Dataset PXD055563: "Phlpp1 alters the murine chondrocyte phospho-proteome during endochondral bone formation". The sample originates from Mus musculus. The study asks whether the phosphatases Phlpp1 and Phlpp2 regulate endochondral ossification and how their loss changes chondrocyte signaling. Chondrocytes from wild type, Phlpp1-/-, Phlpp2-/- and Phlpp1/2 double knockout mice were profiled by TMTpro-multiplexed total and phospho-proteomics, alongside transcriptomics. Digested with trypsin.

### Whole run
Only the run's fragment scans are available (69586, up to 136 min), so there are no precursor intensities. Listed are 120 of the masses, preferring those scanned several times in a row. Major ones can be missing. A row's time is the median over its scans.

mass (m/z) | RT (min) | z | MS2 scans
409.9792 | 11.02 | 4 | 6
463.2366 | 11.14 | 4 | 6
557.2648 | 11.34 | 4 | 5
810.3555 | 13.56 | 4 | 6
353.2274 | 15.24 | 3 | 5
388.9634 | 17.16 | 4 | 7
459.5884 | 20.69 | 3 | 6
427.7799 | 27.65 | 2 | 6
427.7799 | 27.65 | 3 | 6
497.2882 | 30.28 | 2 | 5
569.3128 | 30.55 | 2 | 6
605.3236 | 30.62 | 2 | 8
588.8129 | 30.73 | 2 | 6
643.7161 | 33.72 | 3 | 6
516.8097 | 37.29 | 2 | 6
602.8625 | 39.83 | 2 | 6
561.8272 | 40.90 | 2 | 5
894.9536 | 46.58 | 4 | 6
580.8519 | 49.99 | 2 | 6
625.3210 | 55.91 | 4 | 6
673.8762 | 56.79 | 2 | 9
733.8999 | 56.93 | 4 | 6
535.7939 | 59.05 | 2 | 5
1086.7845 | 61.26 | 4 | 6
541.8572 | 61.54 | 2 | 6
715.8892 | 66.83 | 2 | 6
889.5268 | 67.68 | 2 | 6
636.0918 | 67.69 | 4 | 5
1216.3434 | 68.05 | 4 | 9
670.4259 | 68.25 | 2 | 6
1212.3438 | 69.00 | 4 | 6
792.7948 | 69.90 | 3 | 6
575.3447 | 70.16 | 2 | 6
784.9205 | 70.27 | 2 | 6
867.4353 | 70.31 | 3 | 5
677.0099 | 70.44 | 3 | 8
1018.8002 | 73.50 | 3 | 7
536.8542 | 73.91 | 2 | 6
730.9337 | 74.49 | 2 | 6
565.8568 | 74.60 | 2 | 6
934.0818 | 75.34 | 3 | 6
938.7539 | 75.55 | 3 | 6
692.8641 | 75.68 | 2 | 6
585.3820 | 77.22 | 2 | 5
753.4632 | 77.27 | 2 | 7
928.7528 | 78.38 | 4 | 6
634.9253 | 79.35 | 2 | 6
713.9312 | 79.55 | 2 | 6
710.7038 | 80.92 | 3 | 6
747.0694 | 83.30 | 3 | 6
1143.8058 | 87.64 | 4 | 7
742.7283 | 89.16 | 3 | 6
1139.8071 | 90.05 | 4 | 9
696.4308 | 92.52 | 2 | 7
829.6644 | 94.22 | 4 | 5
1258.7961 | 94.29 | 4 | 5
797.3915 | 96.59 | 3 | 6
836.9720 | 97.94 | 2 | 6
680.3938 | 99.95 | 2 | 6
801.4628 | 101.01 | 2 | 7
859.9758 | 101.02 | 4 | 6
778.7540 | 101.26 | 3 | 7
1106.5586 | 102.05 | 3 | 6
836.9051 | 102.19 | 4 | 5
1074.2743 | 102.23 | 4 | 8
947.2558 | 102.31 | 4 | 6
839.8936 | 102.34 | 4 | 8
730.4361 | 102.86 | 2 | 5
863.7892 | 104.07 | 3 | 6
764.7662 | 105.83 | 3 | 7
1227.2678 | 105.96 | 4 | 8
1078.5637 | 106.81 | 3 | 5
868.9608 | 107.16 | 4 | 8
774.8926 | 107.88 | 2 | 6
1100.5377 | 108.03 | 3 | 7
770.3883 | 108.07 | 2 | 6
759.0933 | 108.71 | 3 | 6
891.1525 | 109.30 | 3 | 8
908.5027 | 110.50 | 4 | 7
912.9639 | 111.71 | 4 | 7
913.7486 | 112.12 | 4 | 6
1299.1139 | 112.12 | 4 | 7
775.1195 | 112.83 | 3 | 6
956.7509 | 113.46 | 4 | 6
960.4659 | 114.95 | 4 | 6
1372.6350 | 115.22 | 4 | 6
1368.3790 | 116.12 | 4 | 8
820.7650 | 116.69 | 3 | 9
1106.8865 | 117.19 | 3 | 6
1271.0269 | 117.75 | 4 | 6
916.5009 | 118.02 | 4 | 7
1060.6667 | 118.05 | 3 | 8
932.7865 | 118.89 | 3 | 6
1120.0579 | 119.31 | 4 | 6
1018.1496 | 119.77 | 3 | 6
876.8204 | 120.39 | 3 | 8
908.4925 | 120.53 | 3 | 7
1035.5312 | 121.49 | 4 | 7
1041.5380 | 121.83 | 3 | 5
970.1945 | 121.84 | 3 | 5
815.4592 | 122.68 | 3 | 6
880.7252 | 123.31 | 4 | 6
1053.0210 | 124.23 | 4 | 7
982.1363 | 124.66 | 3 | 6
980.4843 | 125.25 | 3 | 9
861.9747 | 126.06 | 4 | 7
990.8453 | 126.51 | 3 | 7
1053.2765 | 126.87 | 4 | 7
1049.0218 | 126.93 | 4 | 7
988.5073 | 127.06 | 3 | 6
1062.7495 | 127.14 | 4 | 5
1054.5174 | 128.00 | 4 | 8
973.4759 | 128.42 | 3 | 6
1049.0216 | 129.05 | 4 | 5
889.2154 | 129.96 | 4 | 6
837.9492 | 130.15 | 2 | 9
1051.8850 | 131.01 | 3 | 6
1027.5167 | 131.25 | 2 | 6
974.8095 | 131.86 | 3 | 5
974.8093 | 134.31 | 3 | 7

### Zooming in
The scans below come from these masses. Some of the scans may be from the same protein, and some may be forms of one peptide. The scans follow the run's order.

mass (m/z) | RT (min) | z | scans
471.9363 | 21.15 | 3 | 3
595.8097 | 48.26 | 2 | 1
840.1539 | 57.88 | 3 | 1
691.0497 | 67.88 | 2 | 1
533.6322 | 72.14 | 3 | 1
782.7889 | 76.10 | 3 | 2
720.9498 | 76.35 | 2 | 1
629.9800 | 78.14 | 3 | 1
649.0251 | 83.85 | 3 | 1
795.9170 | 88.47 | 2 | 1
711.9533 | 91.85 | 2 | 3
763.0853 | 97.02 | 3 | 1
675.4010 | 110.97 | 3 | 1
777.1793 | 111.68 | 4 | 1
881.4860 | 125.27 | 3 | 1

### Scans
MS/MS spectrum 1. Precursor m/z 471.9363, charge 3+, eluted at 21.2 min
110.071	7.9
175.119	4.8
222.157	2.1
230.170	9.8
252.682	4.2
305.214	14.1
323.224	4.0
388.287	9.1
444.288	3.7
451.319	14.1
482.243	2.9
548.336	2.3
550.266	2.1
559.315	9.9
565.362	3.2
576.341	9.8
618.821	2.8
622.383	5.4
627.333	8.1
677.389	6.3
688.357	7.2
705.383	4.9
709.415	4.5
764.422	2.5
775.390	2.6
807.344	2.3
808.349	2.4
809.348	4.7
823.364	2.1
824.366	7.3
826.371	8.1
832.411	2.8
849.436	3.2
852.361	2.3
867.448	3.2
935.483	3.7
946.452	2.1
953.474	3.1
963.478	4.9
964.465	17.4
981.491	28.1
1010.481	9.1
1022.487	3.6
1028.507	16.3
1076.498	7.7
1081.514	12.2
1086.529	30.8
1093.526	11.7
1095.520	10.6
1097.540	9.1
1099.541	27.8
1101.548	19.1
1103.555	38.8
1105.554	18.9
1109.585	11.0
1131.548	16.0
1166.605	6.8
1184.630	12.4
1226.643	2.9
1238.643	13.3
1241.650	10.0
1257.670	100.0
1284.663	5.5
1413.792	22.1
Ranking:
- (+304.21)-RDESGNK(+304.21), probability 0.90
Interpreted peaks:
- 305.214: whole tag
- 451.319: y1
- 482.243: b6++
- 548.336: y2-NH3
- 559.315: b2-NH3
- 565.362: y2
- 576.341: b2
- 622.383: y3
- 677.389: a3
- 688.357: b3-NH3
- 705.383: b3
- 709.415: y4
- 775.390: b4-NH3
- 832.411: b5-NH3
- 849.436: b5
- 935.483: a6
- 946.452: b6-NH3
- 953.474: y6
- 963.478: b6
- 1413.792: precursor

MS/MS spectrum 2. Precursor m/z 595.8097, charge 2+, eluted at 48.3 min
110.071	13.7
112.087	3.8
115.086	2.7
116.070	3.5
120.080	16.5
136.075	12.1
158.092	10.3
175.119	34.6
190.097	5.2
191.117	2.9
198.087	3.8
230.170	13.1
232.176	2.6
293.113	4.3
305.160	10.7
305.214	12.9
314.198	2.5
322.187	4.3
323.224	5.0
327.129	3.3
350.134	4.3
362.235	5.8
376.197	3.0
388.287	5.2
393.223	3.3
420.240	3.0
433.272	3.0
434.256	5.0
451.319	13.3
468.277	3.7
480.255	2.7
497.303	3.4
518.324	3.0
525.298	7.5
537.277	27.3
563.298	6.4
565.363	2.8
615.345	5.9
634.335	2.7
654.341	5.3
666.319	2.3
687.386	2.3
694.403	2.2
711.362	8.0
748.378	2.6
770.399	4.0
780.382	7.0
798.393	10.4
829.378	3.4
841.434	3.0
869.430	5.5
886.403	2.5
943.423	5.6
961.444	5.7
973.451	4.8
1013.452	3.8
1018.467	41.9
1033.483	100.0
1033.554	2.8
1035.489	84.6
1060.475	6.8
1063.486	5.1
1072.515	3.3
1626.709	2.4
Ranking:
- (+304.21)-GYEGSAFR, probability 0.99
Interpreted peaks:
- 112.087: immonium R-NH3
- 120.080: immonium F
- 136.075: immonium Y
- 158.092: y1-NH3
- 175.119: y1
- 305.160: y2-NH3
- 305.214: whole tag
- 322.187: y2
- 350.134: int. YEG
- 362.235: b1
- 376.197: y3-NH3
- 393.223: y3
- 480.255: y4
- 497.303: a2
- 525.298: b2
- 537.277: y5
- 654.341: b3
- 666.319: y6
- 711.362: b4
- 770.399: a5
- 780.382: b5-H2O
- 798.393: b5
- 829.378: y7
- 841.434: a6
- 869.430: b6

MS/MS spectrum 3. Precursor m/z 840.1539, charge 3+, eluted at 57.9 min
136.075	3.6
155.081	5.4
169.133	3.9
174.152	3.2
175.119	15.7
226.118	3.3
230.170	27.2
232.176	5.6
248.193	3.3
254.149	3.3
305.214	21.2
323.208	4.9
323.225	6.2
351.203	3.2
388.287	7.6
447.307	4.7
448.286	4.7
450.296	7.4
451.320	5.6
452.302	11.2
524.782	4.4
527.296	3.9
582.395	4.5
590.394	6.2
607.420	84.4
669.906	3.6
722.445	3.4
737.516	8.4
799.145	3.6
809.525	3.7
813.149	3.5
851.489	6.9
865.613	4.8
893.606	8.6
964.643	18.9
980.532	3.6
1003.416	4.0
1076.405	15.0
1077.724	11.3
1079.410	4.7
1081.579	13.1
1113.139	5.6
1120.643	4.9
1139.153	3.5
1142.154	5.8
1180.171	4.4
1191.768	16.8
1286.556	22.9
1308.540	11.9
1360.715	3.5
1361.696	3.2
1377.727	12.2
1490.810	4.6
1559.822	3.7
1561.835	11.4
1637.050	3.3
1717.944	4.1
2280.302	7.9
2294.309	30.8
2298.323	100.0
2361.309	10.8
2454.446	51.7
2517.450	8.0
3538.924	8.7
Ranking:
- (+304.21)-K(+304.21)GVAINM(+15.99)VTEEDK(+304.21)R, probability 0.99
Interpreted peaks:
- 175.119: y1
- 305.214: whole tag
- 447.307: b3++
- 590.394: y2-NH3
- 607.420: y2
- 669.906: b7++
- 722.445: y3
- 737.516: b1
- 851.489: y4
- 865.613: a3
- 893.606: b3
- 964.643: b4
- 980.532: y5
- 1077.724: b5
- 1081.579: y6
- 1191.768: b6
- 1377.727: y9-CH4SO
- 1490.810: y10-CH4SO
- 1717.944: y13-CH4SO

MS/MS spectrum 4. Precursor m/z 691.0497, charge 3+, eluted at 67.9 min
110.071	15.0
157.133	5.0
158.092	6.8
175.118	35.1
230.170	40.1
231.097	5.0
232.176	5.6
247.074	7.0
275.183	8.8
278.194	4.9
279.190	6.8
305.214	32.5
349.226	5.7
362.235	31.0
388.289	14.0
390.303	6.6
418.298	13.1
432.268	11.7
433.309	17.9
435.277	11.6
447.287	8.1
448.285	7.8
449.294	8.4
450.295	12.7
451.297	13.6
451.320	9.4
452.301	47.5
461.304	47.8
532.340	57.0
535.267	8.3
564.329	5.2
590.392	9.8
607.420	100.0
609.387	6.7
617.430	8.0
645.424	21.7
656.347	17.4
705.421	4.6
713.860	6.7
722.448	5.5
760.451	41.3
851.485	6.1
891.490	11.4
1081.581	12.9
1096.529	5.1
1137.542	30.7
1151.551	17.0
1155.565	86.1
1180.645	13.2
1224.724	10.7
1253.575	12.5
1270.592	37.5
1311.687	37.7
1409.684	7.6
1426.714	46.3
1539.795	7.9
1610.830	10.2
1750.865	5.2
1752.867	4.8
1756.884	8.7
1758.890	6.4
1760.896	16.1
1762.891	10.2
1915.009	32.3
Against scan 3, the neutral mass is about 447.31 Da lighter. Recurring here: that scan's y1, y2, y3, y4 and y6.
Ranking:
- (+304.21)-GVAIN(+0.98)MVTEEDK(+304.21)R, probability 0.99
Interpreted peaks:
- 158.092: y1-NH3
- 175.118: y1
- 231.097: int. TE
- 247.074: int. N(+0.98)M
- 305.214: whole tag
- 362.235: b1
- 433.309: a2
- 461.304: b2
- 532.340: b3
- 590.392: y2-NH3
- 607.420: y2
- 617.430: a4
- 645.424: b4
- 656.347: y8++
- 705.421: y3-NH3
- 713.860: y9++
- 722.448: y3
- 760.451: b5
- 851.485: y4
- 891.490: b6
- 1081.581: y6
- 1180.645: y7
- 1311.687: y8
- 1409.684: y9-NH3
- 1426.714: y9
- 1539.795: y10
- 1610.830: y11

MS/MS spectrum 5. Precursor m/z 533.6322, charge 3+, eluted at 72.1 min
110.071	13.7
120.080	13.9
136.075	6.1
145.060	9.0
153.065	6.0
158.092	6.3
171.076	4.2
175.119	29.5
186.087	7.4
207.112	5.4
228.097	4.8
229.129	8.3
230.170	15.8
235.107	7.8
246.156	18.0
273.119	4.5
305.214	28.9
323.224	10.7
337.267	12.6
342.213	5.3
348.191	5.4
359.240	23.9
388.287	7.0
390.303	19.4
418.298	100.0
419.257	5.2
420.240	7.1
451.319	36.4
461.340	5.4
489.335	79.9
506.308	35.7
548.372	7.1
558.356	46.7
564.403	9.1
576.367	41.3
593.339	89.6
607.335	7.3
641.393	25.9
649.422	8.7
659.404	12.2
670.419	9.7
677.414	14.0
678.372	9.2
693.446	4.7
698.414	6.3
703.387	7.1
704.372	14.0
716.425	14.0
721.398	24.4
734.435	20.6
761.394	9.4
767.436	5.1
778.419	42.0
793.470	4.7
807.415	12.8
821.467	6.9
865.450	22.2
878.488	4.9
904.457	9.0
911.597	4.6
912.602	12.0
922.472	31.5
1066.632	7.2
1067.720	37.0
Ranking:
- (+304.21)-LASTGSGQSFLAR, probability 0.99
Interpreted peaks:
- 120.080: immonium F
- 145.060: int. GS
- 158.092: y1-NH3
- 175.119: y1
- 186.087: int. GQ
- 207.112: int. SF-CO
- 229.129: y2-NH3
- 235.107: int. SF
- 246.156: y2
- 273.119: int. SGQ
- 305.214: whole tag
- 342.213: y3-NH3
- 348.191: int. SFL
- 359.240: y3
- 390.303: a1
- 418.298: b1
- 461.340: a2
- 489.335: b2
- 506.308: y4
- 548.372: a3
- 558.356: b3-H2O
- 576.367: b3
- 593.339: y5
- 649.422: a4
- 659.404: b4-H2O
- 677.414: b4
- 703.387: y6-H2O
- 704.372: y6-NH3
- 716.425: b5-H2O
- 721.398: y6
- 734.435: b5
- 761.394: y7-NH3
- 778.419: y7
- 793.470: a6
- 821.467: b6
- 865.450: y8
- 878.488: b7
- 904.457: y9-H2O
- 922.472: y9

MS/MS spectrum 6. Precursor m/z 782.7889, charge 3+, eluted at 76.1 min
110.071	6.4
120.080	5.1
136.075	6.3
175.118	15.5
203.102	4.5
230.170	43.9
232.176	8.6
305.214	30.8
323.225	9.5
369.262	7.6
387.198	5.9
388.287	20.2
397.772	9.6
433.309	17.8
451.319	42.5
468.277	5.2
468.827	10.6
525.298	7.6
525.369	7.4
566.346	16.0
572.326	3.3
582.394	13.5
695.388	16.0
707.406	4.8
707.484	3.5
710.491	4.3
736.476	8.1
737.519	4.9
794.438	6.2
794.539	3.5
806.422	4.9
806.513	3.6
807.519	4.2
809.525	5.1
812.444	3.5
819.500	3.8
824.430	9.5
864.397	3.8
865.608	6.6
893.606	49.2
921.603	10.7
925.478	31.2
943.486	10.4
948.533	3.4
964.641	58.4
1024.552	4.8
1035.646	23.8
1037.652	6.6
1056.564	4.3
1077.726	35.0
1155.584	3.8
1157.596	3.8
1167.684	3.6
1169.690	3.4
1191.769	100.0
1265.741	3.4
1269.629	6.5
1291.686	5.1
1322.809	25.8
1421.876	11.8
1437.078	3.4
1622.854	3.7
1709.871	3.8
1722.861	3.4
Relative to scan 3, the neutral mass is about 172.10 Da lighter. Recurring here: scan 3's b1, b3, b4, b5 and b6.
Ranking:
- (+304.21)-K(+304.21)GVAINMVTEEDK(+304.21), probability 0.99
Interpreted peaks:
- 305.214: whole tag
- 369.262: b1++
- 397.772: b2++
- 433.309: y1-H2O
- 451.319: y1
- 566.346: y2
- 695.388: y3
- 737.519: b1
- 794.539: b2
- 806.422: y4-H2O
- 824.430: y4
- 865.608: a3
- 893.606: b3
- 925.478: y5
- 964.641: b4
- 1024.552: y6
- 1077.726: b5
- 1155.584: y7
- 1191.769: b6
- 1269.629: y8
- 1322.809: b7
- 1421.876: b8
Probable second peptide in the scan: (+304.21)-YGISSMIQSQEK(+304.21)PDR (3+), giving y1 175.118, y3 387.198, b2 525.298, b5 812.444, y4 819.500, b6 943.486, b7 1056.564, y8 1291.686, y11 1622.854, y12 1709.871

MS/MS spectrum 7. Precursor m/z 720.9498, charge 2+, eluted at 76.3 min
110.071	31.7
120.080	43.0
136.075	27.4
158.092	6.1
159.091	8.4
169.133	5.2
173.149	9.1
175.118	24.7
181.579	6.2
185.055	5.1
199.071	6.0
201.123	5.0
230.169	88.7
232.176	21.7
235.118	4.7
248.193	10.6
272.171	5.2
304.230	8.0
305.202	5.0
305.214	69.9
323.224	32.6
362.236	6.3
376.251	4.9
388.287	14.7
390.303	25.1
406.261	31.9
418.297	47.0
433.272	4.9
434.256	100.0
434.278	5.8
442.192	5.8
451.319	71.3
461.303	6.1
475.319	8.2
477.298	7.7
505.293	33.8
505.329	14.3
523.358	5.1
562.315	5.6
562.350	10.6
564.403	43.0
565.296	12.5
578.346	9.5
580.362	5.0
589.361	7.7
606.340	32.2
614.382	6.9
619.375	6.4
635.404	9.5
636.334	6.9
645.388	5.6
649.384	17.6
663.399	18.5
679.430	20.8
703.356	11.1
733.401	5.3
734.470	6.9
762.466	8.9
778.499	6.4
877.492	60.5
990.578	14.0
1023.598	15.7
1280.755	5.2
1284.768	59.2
Ranking:
- (+304.21)-LSGTVDIK(+304.21), probability 0.99
Interpreted peaks:
- 305.214: whole tag
- 390.303: a1
- 418.297: b1
- 451.319: y1
- 505.329: b2
- 562.350: b3
- 564.403: y2
- 635.404: a4
- 645.388: b4-H2O
- 663.399: b4
- 679.430: y3
- 734.470: a5
- 762.466: b5
- 778.499: y4
- 877.492: b6
- 990.578: b7
- 1023.598: y7

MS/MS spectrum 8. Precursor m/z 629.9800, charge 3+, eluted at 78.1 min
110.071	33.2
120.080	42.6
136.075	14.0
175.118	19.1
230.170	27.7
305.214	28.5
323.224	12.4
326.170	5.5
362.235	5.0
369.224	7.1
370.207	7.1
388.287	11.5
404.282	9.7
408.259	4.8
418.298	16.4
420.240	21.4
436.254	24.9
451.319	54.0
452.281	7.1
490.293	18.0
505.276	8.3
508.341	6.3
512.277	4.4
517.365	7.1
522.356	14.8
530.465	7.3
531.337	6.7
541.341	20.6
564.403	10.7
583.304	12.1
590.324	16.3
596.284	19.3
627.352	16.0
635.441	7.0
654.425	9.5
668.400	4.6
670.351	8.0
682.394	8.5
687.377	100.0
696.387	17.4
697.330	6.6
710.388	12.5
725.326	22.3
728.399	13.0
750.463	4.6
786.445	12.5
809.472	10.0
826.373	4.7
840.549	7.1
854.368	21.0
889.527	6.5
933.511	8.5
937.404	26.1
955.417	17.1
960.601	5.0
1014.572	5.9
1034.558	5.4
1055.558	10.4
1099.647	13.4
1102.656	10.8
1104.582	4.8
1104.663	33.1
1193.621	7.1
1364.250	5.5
Ranking:
- (+304.21)-MC(+57.02)EETFVPSQSLR, probability 0.99
Interpreted peaks:
- 120.080: immonium F
- 175.118: y1
- 305.214: whole tag
- 408.259: a1
- 436.254: b1
- 590.324: y5
- 596.284: b2
- 670.351: y6-NH3
- 687.377: y6
- 697.330: a3
- 725.326: b3
- 786.445: y7
- 826.373: a4
- 854.368: b4
- 933.511: y8
- 937.404: b5-H2O
- 955.417: b5
- 1034.558: y9

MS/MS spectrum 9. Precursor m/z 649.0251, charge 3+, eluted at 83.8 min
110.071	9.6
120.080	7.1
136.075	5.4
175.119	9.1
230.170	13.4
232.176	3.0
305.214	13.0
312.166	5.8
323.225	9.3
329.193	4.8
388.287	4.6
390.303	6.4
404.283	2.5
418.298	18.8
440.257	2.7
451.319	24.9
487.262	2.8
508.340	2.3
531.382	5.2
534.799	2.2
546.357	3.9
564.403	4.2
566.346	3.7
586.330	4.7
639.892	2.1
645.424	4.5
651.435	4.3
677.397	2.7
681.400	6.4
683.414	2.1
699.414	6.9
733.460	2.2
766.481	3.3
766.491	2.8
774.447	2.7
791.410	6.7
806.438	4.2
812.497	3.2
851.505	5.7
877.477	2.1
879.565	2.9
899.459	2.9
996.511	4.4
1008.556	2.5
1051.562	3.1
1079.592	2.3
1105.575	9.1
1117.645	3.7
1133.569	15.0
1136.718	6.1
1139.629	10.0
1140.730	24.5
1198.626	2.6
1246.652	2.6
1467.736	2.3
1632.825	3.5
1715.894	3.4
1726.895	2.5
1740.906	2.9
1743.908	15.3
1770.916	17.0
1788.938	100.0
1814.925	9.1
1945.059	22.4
Ranking: none found

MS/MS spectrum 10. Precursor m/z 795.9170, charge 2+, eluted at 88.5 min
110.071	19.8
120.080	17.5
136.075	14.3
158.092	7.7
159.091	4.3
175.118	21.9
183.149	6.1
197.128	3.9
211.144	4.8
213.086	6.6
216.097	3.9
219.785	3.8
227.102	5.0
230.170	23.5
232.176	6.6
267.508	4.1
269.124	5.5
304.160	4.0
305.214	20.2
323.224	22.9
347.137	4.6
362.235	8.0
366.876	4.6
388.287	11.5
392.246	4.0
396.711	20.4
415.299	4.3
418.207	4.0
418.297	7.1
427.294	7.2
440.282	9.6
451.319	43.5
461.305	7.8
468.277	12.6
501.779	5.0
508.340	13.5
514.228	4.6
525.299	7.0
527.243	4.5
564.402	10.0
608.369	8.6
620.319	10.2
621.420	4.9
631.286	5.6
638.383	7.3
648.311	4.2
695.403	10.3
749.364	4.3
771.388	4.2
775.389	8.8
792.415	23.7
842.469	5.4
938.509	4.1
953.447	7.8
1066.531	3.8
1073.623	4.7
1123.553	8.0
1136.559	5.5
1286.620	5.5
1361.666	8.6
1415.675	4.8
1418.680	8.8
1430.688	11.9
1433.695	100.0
Ranking:
- (+304.21)-YGIGFTNMVER, probability 0.99
Interpreted peaks:
- 120.080: immonium F
- 136.075: immonium Y
- 158.092: y1-NH3
- 175.118: y1
- 304.160: y2
- 305.214: whole tag
- 347.137: int. TNM
- 440.282: a1
- 468.277: b1
- 525.299: b2
- 631.286: y5-NH3
- 638.383: b3
- 648.311: y5
- 695.403: b4
- 749.364: y6
- 842.469: b5
- 953.447: y8
- 1066.531: y9
- 1123.553: y10

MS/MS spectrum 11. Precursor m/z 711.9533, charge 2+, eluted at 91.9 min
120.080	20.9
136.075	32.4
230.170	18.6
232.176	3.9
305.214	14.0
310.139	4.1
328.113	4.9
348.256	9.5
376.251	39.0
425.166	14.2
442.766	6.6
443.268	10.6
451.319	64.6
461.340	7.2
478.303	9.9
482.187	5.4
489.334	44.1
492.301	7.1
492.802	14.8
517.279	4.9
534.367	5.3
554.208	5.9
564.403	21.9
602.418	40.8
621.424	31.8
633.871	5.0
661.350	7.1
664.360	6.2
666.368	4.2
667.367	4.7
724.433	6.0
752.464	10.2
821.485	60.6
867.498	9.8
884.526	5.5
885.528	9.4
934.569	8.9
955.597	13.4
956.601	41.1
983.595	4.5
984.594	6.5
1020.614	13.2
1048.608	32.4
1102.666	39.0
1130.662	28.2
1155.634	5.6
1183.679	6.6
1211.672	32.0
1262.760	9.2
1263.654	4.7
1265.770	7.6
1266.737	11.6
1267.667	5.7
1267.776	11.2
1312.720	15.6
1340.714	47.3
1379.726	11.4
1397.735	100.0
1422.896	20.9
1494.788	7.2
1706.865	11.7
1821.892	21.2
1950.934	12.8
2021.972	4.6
Ranking:
- (+304.21)-AILPC(+57.02)IK(+304.21), probability 0.60
- (+304.21)-AIIPC(+57.02)IK(+304.21), probability 0.40
The I/L forms fit the peaks equally well.
Interpreted peaks, taking the likeliest candidate:
- 305.214: whole tag
- 348.256: a1
- 376.251: b1
- 451.319: y1
- 461.340: a2
- 489.334: b2
- 564.403: y2
- 602.418: b3
- 724.433: y3
- 821.485: y4
- 934.569: y5
- 1422.896: precursor

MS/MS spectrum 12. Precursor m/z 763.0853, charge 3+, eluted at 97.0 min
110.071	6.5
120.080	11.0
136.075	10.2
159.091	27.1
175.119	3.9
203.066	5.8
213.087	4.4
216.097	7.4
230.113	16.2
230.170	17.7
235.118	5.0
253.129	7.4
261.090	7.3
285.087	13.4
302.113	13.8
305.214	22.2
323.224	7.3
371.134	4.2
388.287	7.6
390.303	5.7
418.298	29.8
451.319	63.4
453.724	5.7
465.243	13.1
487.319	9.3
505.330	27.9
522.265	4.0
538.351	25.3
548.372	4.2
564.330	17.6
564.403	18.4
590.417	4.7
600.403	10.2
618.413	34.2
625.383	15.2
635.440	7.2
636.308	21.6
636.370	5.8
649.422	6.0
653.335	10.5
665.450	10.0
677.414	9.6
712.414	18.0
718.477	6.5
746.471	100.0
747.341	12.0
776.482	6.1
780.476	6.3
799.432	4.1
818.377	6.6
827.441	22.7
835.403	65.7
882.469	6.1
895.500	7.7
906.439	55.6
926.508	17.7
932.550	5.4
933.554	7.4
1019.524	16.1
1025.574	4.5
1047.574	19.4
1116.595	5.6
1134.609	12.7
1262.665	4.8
Ranking:
- (+304.21)-ISLQWDSQVVDSSSK(+304.21), probability 0.99
Interpreted peaks:
- 159.091: immonium W
- 203.066: int. DS
- 216.097: int. SQ
- 302.113: int. WD
- 305.214: whole tag
- 390.303: a1
- 418.298: b1
- 451.319: y1
- 487.319: b2-H2O
- 505.330: b2
- 538.351: y2
- 590.417: a3
- 600.403: b3-H2O
- 618.413: b3
- 625.383: y3
- 712.414: y4
- 718.477: a4
- 746.471: b4
- 827.441: y5
- 926.508: y6
- 932.550: b5
- 1025.574: y7
- 1047.574: b6
- 1116.595: b7-H2O
- 1134.609: b7
- 1262.665: b8
Probable second peptide in the scan: (+304.21)-C(+57.02)GNQAAIMELDDTLK(+304.21) (3+), giving b2 522.265, y2 564.403, b3 636.308, y3 665.450, y4 780.476, b5 835.403, y5 895.500, b6 906.439, b7 1019.524

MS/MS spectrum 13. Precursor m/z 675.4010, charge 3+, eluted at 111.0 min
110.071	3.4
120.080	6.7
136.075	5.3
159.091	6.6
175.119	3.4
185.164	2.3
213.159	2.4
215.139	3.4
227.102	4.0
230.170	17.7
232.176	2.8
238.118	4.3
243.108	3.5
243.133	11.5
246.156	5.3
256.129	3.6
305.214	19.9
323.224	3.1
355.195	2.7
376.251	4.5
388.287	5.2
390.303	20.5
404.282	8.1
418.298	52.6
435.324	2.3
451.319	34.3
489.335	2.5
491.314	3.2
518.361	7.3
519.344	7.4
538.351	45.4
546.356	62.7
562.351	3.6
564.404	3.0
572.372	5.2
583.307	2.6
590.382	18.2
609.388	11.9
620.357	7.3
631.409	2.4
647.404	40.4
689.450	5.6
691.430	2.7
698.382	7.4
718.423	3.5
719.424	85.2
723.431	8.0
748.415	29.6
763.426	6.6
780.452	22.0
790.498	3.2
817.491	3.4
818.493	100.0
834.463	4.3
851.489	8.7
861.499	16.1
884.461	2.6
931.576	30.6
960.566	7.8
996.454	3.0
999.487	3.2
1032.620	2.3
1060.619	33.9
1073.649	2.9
Ranking:
- (+304.21)-LTAEVLELAGNASK(+304.21), probability 0.99
Interpreted peaks:
- 185.164: int. VL-CO
- 213.159: int. VL
- 215.139: int. LE-CO
- 243.108: int. AGN
- 243.133: int. LE
- 305.214: whole tag
- 390.303: a1
- 418.298: b1
- 451.319: y1
- 519.344: b2
- 538.351: y2
- 572.372: b3-H2O
- 590.382: b3
- 609.388: y3
- 691.430: a4
- 719.424: b4
- 723.431: y4
- 763.426: y5-NH3
- 780.452: y5
- 790.498: a5
- 818.493: b5
- 834.463: y6-NH3
- 851.489: y6
- 931.576: b6
- 1032.620: a7
- 1060.619: b7

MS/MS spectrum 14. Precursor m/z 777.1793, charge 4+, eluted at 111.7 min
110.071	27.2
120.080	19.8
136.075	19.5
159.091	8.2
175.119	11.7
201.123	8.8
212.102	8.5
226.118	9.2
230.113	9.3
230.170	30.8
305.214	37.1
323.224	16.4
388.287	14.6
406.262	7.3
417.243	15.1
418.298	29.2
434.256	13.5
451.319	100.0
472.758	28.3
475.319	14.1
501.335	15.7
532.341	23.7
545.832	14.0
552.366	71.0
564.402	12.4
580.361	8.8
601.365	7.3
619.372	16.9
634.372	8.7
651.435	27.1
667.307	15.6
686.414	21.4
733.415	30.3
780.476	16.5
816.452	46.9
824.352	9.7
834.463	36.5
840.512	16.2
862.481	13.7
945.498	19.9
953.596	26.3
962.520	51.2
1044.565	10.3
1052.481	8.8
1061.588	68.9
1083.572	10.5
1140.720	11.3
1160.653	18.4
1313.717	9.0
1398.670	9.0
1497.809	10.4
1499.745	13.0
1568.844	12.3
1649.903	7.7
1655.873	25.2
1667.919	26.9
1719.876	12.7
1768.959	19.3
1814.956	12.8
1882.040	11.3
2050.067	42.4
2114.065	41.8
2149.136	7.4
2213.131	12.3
Ranking:
- (+304.21)-LNSNTQVVLLSATM(+15.99)PSDVLEVTK(+304.21) with a sodium ion in place of a proton (+21.982 Da) (unlocalised), probability 0.85
Interpreted peaks:
- 201.123: int. LS
- 212.102: int. TQ-H2O
- 230.113: int. TQ
- 305.214: whole tag
- 418.298: b1
- 451.319: y1
- 532.341: b2
- 552.366: y2
- 601.365: b3-H2O
- 619.372: b3
- 651.435: y3
- 733.415: b4
- 780.476: y4
- 816.452: b5-H2O
- 834.463: b5
- 945.498: b6-NH3
- 962.520: b6
- 1044.565: b7-NH3
- 1061.588: b7
- 1160.653: b8
- 1313.717: y9
- 1497.809: y11-CH4SO
- 1568.844: y12-CH4SO
- 1655.873: y13-CH4SO
- 1719.876: y13
- 1768.959: y14-CH4SO
- 1814.956: y14-H2O
- 1882.040: y15-CH4SO
- 2050.067: b17-CH4SO
- 2114.065: b17
- 2149.136: b18-CH4SO
- 2213.131: b18

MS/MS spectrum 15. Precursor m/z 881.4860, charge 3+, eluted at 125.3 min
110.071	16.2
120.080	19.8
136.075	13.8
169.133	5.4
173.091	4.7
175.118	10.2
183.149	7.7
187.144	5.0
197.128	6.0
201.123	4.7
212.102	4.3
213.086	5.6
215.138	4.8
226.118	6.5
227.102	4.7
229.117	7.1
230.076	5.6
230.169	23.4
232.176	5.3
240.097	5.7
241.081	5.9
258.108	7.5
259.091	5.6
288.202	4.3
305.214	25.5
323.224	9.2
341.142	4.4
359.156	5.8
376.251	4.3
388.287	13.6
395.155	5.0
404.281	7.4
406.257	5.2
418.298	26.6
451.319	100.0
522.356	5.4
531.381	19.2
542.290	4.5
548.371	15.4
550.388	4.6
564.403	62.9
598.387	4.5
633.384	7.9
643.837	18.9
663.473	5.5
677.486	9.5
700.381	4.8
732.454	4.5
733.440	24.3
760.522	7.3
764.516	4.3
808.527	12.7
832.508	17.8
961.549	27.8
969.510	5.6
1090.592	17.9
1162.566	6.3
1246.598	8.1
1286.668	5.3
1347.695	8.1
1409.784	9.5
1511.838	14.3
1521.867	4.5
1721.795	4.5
Ranking:
- (+304.21)-IISDVEEQEATMLDTVIK(+304.21), probability 0.99
Interpreted peaks:
- 173.091: int. AT
- 201.123: int. IS
- 229.117: int. VE
- 240.097: int. EQ-H2O
- 241.081: int. EE-H2O
- 258.108: int. EQ
- 259.091: int. EE
- 305.214: whole tag
- 418.298: b1
- 451.319: y1
- 531.381: b2
- 564.403: y2
- 663.473: y3
- 733.440: b4
- 764.516: y4
- 832.508: b5
- 961.549: b6
- 1090.592: b7
- 1347.695: b9

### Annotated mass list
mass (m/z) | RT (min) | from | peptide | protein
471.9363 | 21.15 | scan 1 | (+304.21)-RDESGNK(+304.21) | Nudt9
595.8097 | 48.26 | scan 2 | (+304.21)-GYEGSAFR | Peg3
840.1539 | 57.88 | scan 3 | (+304.21)-K(+304.21)GVAINM(+15.99)VTEEDK(+304.21)R | Eif4a1
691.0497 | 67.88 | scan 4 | (+304.21)-GVAIN(+0.98)MVTEEDK(+304.21)R | Eif4a1
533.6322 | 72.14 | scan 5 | (+304.21)-LASTGSGQSFLAR | Hook3
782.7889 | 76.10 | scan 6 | (+304.21)-K(+304.21)GVAINMVTEEDK(+304.21) | Eif4a1
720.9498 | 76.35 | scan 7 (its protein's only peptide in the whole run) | (+304.21)-LSGTVDIK(+304.21) | Tdrd3 (or a close relative) (rests on one peptide)
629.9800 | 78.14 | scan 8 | (+304.21)-MC(+57.02)EETFVPSQSLR | Peg3
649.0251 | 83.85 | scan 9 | no label | -
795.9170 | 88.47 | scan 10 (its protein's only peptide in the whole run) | (+304.21)-YGIGFTNMVER | Tdg (rests on one peptide)
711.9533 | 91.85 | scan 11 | (+304.21)-AILPC(+57.02)IK(+304.21) (I or L uncertain) | Eif4a1 (or a close relative)
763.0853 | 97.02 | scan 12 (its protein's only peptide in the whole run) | (+304.21)-ISLQWDSQVVDSSSK(+304.21) | Pigk (rests on one peptide)
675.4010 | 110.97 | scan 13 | (+304.21)-LTAEVLELAGNASK(+304.21) | H2az1 (or a close relative)
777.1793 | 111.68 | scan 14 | (+304.21)-LNSNTQVVLLSATM(+15.99)PSDVLEVTK(+304.21) with a sodium ion in place of a proton (+21.982 Da); the site is not settled | Eif4a1
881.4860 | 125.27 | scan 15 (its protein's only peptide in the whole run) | (+304.21)-IISDVEEQEATMLDTVIK(+304.21) | Eif2ak3 (rests on one peptide)

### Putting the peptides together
- Scans 2 and 8: 2 peptides of Paternally-expressed gene 3 protein (Peg3, Q3URU2). These scans cover residues 241-248 and 554-566 of its 1571 residues.
- Scans 3, 4, 6, 11 and 14: 5 peptides of Eukaryotic initiation factor 4A-I (Eif4a1, P60843). These scans cover residues 62-68, 203-225 and 369-382 of its 406 residues. 1 of the peptides could also come from a close relative.